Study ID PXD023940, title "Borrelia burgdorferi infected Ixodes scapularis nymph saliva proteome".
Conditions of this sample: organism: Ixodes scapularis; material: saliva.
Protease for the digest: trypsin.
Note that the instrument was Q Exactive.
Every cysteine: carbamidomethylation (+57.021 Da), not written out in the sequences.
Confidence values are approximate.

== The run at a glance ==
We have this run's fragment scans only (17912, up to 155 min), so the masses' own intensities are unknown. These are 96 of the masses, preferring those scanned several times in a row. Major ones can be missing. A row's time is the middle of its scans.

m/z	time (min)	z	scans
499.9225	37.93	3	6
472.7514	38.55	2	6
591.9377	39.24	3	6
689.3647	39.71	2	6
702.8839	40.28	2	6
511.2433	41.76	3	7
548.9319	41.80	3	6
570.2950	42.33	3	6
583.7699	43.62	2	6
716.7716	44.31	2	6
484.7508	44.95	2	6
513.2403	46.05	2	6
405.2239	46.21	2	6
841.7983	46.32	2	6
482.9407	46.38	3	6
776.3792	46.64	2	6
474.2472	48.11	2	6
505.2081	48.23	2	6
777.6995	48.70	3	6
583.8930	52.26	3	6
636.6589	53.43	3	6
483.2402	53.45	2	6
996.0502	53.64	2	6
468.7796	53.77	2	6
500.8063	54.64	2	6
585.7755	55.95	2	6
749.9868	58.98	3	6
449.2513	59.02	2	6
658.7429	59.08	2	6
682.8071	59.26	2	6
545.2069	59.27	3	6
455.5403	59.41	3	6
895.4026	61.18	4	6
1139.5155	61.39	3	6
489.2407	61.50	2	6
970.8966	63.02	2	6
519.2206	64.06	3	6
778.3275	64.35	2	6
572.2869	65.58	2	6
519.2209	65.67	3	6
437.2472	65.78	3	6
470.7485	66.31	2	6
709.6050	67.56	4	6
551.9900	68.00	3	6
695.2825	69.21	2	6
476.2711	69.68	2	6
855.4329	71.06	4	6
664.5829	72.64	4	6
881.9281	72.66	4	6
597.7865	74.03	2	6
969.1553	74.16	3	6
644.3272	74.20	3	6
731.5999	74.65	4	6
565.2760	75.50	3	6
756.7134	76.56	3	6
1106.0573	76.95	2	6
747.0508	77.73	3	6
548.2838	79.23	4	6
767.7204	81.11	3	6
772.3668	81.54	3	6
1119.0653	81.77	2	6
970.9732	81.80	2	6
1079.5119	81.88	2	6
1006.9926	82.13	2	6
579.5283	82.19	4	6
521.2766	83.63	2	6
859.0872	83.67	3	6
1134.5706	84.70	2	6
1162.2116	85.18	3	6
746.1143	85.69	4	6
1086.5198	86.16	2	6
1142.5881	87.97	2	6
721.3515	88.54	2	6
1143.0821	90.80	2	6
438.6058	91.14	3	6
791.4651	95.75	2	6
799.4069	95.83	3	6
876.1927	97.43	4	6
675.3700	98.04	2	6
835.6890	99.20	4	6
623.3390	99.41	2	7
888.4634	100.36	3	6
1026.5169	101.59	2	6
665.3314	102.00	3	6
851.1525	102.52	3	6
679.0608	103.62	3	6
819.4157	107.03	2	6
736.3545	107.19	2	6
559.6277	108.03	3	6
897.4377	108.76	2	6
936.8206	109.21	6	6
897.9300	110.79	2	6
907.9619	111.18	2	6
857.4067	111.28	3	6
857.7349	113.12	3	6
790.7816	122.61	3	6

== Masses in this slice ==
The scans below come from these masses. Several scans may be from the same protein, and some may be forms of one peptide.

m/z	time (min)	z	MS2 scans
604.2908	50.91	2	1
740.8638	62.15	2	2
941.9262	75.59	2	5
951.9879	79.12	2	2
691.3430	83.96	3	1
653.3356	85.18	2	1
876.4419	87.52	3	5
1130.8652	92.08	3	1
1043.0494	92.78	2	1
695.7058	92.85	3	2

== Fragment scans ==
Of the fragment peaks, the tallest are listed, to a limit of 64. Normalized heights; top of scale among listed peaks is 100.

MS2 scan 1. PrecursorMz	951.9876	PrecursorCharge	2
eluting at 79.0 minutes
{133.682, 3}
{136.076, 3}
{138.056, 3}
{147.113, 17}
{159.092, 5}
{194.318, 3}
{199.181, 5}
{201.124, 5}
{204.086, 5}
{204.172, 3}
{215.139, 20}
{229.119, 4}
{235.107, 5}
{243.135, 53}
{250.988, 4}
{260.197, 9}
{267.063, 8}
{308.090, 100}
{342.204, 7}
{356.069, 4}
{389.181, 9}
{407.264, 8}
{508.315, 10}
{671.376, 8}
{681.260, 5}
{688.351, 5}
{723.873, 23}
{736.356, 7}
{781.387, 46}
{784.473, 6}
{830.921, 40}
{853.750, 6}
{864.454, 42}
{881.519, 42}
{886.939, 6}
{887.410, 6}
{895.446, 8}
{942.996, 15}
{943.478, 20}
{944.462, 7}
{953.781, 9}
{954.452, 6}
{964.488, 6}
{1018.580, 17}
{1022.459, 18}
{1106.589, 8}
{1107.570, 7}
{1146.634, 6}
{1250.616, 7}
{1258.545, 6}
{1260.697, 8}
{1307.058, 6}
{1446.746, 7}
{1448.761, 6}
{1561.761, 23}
Match: IEVN(deam)GENQHPLYTFLK (confident, 99%)
Peak assignments: immonium Y at 136.076, y1 at 147.113, EV-CO internal at 201.124, a2 at 215.139, EV internal at 229.119, b2 at 243.135, y2 at 260.197, b3 at 342.204, y3 at 407.264, y4 at 508.315, y5 at 671.376, y12++ at 723.873, y13++ at 781.387, y6 at 784.473, y14++ at 830.921, y7 at 881.519, y15-NH3++ at 886.939, y15++ at 895.446, precursor-NH3++ at 943.478, y8 at 1018.580, b9 at 1022.459, y9 at 1146.634, y12 at 1446.746, y13 at 1561.761

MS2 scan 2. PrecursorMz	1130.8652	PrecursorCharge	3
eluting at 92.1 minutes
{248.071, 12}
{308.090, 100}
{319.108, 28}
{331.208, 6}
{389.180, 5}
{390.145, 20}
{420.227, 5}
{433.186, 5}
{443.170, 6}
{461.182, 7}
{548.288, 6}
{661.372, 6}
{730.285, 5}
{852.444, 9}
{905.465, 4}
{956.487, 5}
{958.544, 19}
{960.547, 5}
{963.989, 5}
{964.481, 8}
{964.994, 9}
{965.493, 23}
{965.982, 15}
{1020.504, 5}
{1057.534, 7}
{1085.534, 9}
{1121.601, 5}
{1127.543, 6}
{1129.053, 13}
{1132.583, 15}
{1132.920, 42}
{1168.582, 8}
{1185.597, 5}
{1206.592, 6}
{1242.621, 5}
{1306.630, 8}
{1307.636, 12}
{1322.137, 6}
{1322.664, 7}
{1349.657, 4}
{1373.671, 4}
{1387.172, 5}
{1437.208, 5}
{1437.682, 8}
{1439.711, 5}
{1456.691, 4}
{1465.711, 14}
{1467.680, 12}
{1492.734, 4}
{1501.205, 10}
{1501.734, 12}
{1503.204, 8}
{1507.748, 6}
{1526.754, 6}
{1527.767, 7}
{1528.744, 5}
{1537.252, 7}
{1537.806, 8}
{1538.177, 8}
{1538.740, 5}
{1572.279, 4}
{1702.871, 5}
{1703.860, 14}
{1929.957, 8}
Match: SCAAAGTECLISGWGNTKSSGSSYPSLLQCLK (confident, 99%)
Peak assignments: b2 at 248.071, b3 at 319.108, b4 at 390.145, y3 at 420.227, a5 at 433.186, b5-H2O at 443.170, b5 at 461.182, y4 at 548.288, y5 at 661.372, b8-H2O at 730.285, y8 at 958.544, y18++ at 963.989, y20++ at 1085.534, y9 at 1121.601, y21++ at 1129.053, y22++ at 1185.597, y24++ at 1322.137, y26++ at 1437.208, y13 at 1439.711, y27-H2O++ at 1456.691, y27++ at 1465.711, y28-NH3++ at 1492.734, y14 at 1526.754, y14 M+1 at 1527.767, y30++ at 1572.279

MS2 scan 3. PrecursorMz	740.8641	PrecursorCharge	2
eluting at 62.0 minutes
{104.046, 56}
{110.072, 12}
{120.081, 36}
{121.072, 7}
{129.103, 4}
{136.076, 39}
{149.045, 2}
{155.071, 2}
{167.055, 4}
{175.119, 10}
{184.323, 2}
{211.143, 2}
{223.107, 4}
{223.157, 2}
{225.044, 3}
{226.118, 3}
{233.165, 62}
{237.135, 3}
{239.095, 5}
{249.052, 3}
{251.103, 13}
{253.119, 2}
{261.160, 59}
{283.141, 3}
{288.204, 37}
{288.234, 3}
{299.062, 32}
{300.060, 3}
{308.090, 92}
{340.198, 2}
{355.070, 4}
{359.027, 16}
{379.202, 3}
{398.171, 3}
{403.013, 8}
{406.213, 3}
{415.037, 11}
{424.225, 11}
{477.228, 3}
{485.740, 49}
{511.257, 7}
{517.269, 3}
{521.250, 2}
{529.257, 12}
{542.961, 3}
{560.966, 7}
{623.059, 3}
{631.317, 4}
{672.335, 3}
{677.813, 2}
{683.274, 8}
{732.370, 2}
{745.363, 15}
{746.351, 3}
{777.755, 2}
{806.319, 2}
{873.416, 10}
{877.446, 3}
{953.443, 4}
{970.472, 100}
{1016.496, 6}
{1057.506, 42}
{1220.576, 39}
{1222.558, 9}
Match: LFYSPQNNNDIR (confident, 99%)
Peak assignments: immonium F at 120.081, immonium Y at 136.076, y1 at 175.119, YS-CO internal at 223.107, PQ internal at 226.118, a2 at 233.165, YS internal at 251.103, b2 at 261.160, y2 at 288.204, FYS internal at 398.171, b3-H2O at 406.213, b3 at 424.225, y8-NH3++ at 477.228, y8++ at 485.740, b4 at 511.257, y4 at 517.269, y9++ at 529.257, y5 at 631.317, PQNNND internal at 683.274, y6 at 745.363, y7 at 873.416, y8-NH3 at 953.443, y8 at 970.472, y9 at 1057.506, y10 at 1220.576

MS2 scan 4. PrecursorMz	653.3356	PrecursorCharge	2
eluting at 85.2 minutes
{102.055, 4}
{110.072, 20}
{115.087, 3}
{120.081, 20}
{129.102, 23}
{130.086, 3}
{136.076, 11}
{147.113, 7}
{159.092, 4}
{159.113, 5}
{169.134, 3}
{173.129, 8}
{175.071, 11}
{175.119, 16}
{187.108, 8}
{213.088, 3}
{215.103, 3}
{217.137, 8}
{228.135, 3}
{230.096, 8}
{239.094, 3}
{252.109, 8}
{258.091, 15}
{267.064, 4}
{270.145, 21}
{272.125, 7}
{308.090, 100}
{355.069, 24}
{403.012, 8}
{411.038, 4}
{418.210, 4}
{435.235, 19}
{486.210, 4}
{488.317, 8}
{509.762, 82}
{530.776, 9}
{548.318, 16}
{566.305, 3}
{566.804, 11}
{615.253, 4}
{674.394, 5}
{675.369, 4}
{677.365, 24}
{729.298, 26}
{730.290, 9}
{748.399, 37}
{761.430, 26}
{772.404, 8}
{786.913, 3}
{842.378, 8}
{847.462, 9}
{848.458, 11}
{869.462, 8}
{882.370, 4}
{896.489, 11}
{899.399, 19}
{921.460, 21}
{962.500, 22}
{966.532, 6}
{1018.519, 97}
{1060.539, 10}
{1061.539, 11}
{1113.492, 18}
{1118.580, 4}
Match: SSLPCSWSLLR (confident, 99%)
Peak assignments: immonium W at 159.092, b2 at 175.071, y1 at 175.119, b3-H2O at 270.145, y4 at 488.317, y8++ at 509.762, y9++ at 566.305, y5 at 674.394, y6 at 761.430, y7 at 921.460, y8 at 1018.519
Probably co-isolated: HNSFENLGVDVAELPYR (3+, m/z 653.99): b2 at 252.109, y3 at 435.235, b4 at 486.210, y4 at 548.318, b5 at 615.253, y5 at 677.365, b6 at 729.298, y6 at 748.399, b7 at 842.378, y7 at 847.462, b8 at 899.399, y8 at 962.500, b10 at 1113.492, y10 at 1118.580

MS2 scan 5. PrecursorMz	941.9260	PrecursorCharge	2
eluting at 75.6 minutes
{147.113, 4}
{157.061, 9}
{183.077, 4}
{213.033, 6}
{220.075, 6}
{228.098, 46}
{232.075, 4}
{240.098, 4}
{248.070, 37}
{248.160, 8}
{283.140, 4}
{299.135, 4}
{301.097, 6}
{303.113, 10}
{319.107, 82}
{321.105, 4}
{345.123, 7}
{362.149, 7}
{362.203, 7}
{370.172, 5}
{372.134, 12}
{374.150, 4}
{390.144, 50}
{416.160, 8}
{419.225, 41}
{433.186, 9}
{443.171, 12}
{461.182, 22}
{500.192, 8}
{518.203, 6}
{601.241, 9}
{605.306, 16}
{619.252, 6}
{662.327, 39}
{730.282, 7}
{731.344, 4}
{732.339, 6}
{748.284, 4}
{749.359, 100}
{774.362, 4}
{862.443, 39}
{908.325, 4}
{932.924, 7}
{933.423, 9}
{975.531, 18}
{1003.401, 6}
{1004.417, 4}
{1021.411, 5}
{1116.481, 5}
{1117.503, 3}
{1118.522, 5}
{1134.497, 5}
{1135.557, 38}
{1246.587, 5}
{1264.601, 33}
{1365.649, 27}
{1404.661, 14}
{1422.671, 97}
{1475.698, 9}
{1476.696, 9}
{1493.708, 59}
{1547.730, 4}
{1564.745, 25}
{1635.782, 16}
Relative to scan 2, this peptide measures about 1507.74 Da lighter. The peaks in common include scan 2's b2, b3, b4 and b5.
Match: SCAAAGTECLISGWGNTK (confident, 99%)
Peak assignments: y1 at 147.113, a2 at 220.075, CA internal at 232.075, b2 at 248.070, y2 at 248.160, b3-H2O at 301.097, CAA internal at 303.113, b3 at 319.107, a4 at 362.149, y3 at 362.203, b4-H2O at 372.134, CAAA internal at 374.150, b4 at 390.144, y4 at 419.225, a5 at 433.186, b5-H2O at 443.171, b5 at 461.182, b6-H2O at 500.192, b6 at 518.203, b7-H2O at 601.241, y5 at 605.306, b7 at 619.252, y6 at 662.327, b8-H2O at 730.282, y7-H2O at 731.344, y7-NH3 at 732.339, y7 at 749.359, y15-NH3++ at 774.362, y8 at 862.443, b9 at 908.325, precursor-H2O++ at 932.924, precursor-H2O++ M+1 at 933.423, y9 at 975.531, b10-H2O at 1003.401, b10 at 1021.411, b11-H2O at 1116.481, y10-NH3 at 1118.522, b11 at 1134.497, y10 at 1135.557, y11-H2O at 1246.587, y11 at 1264.601, y12 at 1365.649, y13-H2O at 1404.661, y13 at 1422.671, y14-H2O at 1475.698, y14-H2O M+1 at 1476.696, y14 at 1493.708, y15-NH3 at 1547.730, y15 at 1564.745, y16 at 1635.782

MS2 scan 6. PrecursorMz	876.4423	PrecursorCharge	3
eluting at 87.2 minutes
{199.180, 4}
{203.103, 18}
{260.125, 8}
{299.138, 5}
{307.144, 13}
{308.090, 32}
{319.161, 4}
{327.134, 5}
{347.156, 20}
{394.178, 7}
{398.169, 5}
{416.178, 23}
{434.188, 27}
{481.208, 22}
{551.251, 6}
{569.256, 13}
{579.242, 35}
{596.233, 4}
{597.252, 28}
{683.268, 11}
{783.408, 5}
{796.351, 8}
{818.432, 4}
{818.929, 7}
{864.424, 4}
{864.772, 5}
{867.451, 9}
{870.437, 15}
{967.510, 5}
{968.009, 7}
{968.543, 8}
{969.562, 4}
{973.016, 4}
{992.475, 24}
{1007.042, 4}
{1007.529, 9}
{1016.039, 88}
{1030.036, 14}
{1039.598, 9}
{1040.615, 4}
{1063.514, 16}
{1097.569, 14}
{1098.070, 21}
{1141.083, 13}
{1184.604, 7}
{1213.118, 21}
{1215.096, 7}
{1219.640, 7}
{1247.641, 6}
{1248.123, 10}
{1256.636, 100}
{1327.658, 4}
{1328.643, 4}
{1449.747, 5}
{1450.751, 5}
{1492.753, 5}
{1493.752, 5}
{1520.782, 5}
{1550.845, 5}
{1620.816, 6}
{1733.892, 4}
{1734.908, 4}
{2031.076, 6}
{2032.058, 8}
Match: unknown

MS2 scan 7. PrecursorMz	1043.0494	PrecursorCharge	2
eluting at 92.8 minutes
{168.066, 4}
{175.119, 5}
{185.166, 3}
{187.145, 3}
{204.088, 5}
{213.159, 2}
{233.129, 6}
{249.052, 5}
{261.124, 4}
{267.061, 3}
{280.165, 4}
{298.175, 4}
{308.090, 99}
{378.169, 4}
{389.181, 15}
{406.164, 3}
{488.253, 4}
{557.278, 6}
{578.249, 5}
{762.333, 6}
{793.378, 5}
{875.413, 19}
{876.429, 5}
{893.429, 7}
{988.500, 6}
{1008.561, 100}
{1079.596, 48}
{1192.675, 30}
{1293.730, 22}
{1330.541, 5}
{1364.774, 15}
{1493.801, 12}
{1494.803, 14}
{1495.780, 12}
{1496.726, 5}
Match: ITTFEEATLAPLLQSASHR (fairly confident, 90%)
Peak assignments: y1 at 175.119, a2 at 187.145, b3-H2O at 298.175, TFE internal at 378.169, FEE internal at 406.164, y5 at 557.278, b8-H2O at 875.413, b8 at 893.429, b9-H2O at 988.500, y9 at 1008.561, y10 at 1079.596, y11 at 1192.675, y12 at 1293.730, y13 at 1364.774, y14 at 1493.801, y14 M+1 at 1494.803

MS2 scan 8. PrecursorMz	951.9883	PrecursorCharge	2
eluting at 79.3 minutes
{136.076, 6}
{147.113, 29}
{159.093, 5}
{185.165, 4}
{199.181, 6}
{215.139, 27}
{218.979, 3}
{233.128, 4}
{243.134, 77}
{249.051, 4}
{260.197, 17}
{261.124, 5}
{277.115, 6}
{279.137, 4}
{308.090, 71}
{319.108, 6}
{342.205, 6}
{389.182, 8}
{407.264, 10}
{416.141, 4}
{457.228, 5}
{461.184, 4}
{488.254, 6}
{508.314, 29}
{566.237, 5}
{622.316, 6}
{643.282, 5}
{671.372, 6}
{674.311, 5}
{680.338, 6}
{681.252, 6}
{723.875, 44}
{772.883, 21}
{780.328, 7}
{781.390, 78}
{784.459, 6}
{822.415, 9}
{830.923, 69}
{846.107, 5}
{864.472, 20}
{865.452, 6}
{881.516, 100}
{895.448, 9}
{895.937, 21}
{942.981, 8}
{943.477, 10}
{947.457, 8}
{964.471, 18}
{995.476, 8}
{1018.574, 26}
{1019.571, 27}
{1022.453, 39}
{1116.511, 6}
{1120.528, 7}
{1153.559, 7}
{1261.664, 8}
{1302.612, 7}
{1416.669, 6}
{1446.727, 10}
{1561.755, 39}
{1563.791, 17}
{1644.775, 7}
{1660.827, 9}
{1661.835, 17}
Same precursor as scan 1 and at about the same time. The peaks in common include scan 1's y7, y8, y12, y12++, y13, y13++, y14++ and y15++.
Match: IEVN(deam)GENQHPLYTFLK (confident, 99%)
Peak assignments: immonium Y at 136.076, y1 at 147.113, a2 at 215.139, b2 at 243.134, y2 at 260.197, b3 at 342.205, y3 at 407.264, N(deam)GEN internal at 416.141, b4 at 457.228, y4 at 508.314, y10-NH3++ at 622.316, b6 at 643.282, y5 at 671.372, y12++ at 723.875, y13-NH3++ at 772.883, y13++ at 781.390, y6 at 784.459, y14-NH3++ at 822.415, y14++ at 830.923, y7-NH3 at 864.472, y7 at 881.516, y15++ at 895.448, precursor-H2O++ at 942.981, precursor-NH3++ at 943.477, y8 at 1018.574, y8 M+1 at 1019.571, b9 at 1022.453, y12 at 1446.727, y13 at 1561.755, y14 at 1660.827, y14 M+1 at 1661.835

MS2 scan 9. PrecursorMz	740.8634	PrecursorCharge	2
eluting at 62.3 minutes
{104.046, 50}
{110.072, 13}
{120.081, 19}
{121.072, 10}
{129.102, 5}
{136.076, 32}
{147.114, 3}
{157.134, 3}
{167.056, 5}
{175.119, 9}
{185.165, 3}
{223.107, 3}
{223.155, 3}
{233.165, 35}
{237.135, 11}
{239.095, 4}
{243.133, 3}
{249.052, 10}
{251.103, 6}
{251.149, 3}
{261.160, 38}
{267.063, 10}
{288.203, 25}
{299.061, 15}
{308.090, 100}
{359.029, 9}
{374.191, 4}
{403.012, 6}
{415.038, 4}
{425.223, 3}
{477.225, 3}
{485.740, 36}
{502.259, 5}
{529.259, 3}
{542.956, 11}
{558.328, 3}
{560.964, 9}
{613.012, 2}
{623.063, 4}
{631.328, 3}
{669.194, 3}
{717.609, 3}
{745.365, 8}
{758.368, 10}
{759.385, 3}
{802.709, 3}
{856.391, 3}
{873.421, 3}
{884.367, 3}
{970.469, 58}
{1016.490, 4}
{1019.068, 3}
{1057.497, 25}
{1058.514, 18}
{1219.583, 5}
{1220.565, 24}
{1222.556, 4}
Same precursor as scan 3 and at about the same time. The peaks in common include scan 3's y2, y6, y7, y8, y8++, y9, y9++ and y10.
Match: LFYSPQNNNDIR (confident, 99%)
Peak assignments: immonium F at 120.081, immonium Y at 136.076, y1 at 175.119, YS-CO internal at 223.107, a2 at 233.165, YS internal at 251.103, b2 at 261.160, y2 at 288.203, y8-NH3++ at 477.225, y8++ at 485.740, y9++ at 529.259, y6 at 745.365, y7-NH3 at 856.391, y7 at 873.421, y8 at 970.469, y9 at 1057.497, y10 at 1220.565

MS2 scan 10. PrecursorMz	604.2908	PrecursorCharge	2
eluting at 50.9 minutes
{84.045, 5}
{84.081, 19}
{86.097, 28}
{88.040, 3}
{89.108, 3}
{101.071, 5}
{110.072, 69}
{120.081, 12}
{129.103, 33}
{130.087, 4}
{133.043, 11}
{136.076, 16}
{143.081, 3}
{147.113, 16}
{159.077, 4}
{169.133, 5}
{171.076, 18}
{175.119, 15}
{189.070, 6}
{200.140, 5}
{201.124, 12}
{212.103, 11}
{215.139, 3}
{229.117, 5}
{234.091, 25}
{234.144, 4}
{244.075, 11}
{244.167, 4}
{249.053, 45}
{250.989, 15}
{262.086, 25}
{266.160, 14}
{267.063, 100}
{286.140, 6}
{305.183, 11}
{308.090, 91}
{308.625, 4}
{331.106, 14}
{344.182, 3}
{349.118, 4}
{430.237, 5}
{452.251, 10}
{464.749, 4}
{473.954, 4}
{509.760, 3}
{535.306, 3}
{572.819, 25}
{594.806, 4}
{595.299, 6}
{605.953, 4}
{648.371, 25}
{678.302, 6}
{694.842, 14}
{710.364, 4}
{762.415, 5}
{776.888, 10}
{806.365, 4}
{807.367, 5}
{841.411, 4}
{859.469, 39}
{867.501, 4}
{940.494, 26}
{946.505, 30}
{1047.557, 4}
Match: CTSPNPVFSAK (confident, 99%)
Peak assignments: immonium K-NH3 at 84.081, immonium F at 120.081, y1-H2O at 129.103, y1-NH3 at 130.087, a1 at 133.043, y1 at 147.113, y2-H2O at 200.140, y2-NH3 at 201.124, a2 at 234.091, b2-H2O at 244.075, b2 at 262.086, TSP internal at 286.140, y3 at 305.183, b3-H2O at 331.106, b3 at 349.118, y8++ at 430.237, y4 at 452.251, y9-H2O++ at 464.749, y6 at 648.371, y7 at 762.415, y8 at 859.469, y9 at 946.505, y10 at 1047.557

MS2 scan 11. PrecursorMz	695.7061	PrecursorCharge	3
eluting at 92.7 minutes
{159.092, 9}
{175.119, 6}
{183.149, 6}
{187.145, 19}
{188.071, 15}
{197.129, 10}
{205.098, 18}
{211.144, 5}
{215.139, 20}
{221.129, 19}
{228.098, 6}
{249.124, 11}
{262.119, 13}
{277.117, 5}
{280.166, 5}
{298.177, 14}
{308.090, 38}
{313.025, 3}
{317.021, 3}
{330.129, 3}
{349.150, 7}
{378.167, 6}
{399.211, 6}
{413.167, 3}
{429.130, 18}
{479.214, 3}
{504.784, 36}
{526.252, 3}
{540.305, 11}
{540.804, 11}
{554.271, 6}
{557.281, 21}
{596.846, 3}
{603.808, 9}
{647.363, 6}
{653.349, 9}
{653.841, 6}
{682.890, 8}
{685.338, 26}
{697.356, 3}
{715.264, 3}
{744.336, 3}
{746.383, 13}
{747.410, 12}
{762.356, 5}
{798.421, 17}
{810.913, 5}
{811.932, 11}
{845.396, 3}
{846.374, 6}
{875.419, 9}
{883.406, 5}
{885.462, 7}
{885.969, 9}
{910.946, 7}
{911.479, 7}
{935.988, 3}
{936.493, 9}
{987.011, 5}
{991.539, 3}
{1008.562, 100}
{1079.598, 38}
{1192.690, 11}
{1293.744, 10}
Same neutral mass as scan 7, at another charge and at about the same time. The peaks in common include scan 7's y1, y5, y9, y10, y11 and y12.
Match: ITTFEEATLAPLLQSASHR (confident, 99%)
Peak assignments: y1 at 175.119, PL-CO internal at 183.149, a2 at 187.145, b2-H2O at 197.129, PL internal at 211.144, b2 at 215.139, TF-CO internal at 221.129, TF internal at 249.124, FE internal at 277.117, b3-H2O at 298.177, EEA internal at 330.129, TFE internal at 378.167, y3 at 399.211, TTFE internal at 479.214, y9++ at 504.784, y10++ at 540.305, y10++ M+1 at 540.804, y5 at 557.281, y11++ at 596.846, y12++ at 647.363, y13++ at 682.890, y6 at 685.338, y14++ at 747.410, y7 at 798.421, y15++ at 811.932, b8-H2O at 875.419, y16++ at 885.462, y16++ M+1 at 885.969, y17++ at 935.988, y9-NH3 at 991.539, y9 at 1008.562, y10 at 1079.598, y11 at 1192.690, y12 at 1293.744

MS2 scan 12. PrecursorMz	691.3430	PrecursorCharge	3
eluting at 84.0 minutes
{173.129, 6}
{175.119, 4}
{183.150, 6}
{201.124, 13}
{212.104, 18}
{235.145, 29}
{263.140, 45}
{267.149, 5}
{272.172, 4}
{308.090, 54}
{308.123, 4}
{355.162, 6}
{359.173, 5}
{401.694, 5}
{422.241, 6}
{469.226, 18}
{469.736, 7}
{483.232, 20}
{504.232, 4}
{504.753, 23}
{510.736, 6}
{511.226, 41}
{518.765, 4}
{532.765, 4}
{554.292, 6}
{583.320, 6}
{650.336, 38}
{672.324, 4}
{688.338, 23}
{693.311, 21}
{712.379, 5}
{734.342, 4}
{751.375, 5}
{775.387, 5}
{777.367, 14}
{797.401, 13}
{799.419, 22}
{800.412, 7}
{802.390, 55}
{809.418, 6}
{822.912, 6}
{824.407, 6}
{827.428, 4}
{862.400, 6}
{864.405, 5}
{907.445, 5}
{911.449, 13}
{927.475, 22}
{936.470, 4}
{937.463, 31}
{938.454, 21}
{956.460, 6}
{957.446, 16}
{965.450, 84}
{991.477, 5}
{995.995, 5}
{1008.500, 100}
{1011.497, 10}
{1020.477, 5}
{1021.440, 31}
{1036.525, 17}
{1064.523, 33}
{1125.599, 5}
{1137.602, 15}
Match: YVRPGN(deam)NYVPNFPMFQK (fairly confident, 85%); alternatively YVRPGNN(deam)YVPNFPMFQK (doubtful, 10%)
The peaks do not settle the modification site.
Peak assignments, assuming the first: PN internal at 212.104, a2 at 235.145, b2 at 263.140, PNF internal at 359.173, b7++ at 401.694, y3 at 422.241, b8++ at 483.232, PMFQ internal at 504.232, y8++ at 504.753, b9++ at 532.765, y9++ at 554.292, y5 at 650.336, b6 at 688.338, b13-H2O++ at 751.375, y6 at 797.401, b7 at 802.390, y7 at 911.449, b8 at 965.450, y8-NH3 at 991.477, y8 at 1008.500, a9 at 1036.525, b9 at 1064.523

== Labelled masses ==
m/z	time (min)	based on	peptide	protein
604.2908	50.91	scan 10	CTSPNPVFSAK	Glutathione peroxidase (Q4PMF0)
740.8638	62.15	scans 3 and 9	LFYSPQNNNDIR	Glutathione peroxidase (Q4PMF0)
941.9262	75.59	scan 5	SCAAAGTECLISGWGNTK	Trypsin (P00761) of Sus scrofa, a contaminant
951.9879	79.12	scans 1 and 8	IEVN(deam)GENQHPLYTFLK	Glutathione peroxidase (Q4PMF0)
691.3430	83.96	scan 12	YVRPGN(deam)NYVPNFPMFQK (site uncertain)	Glutathione peroxidase (Q4PMF0)
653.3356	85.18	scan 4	SSLPCSWSLLR	Secreted protein, putative (B7PWS8)
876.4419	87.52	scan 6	unassigned	-
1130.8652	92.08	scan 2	SCAAAGTECLISGWGNTKSSGSSYPSLLQCLK	Trypsin (P00761) of Sus scrofa, a contaminant
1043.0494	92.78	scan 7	ITTFEEATLAPLLQSASHR	Secreted protein, putative (B7PWS8)
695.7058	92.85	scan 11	ITTFEEATLAPLLQSASHR	Secreted protein, putative (B7PWS8)

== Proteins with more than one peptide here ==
- Scans 1, 3, 8, 9, 10 and 12: 4 peptides of Glutathione peroxidase (Q4PMF0). These scans cover residues 121-153, 156-166 and 169-180 of its 218 residues.
- Scans 2 and 5: 2 peptides of Trypsin (P00761, Sus scrofa), a common contaminant. These scans cover residues 116-147 of its 231 residues.
- Scans 4, 7 and 11: 2 peptides of Secreted protein, putative (8032525, B7PWS8). These scans cover residues 113-123 and 235-253 of its 309 residues.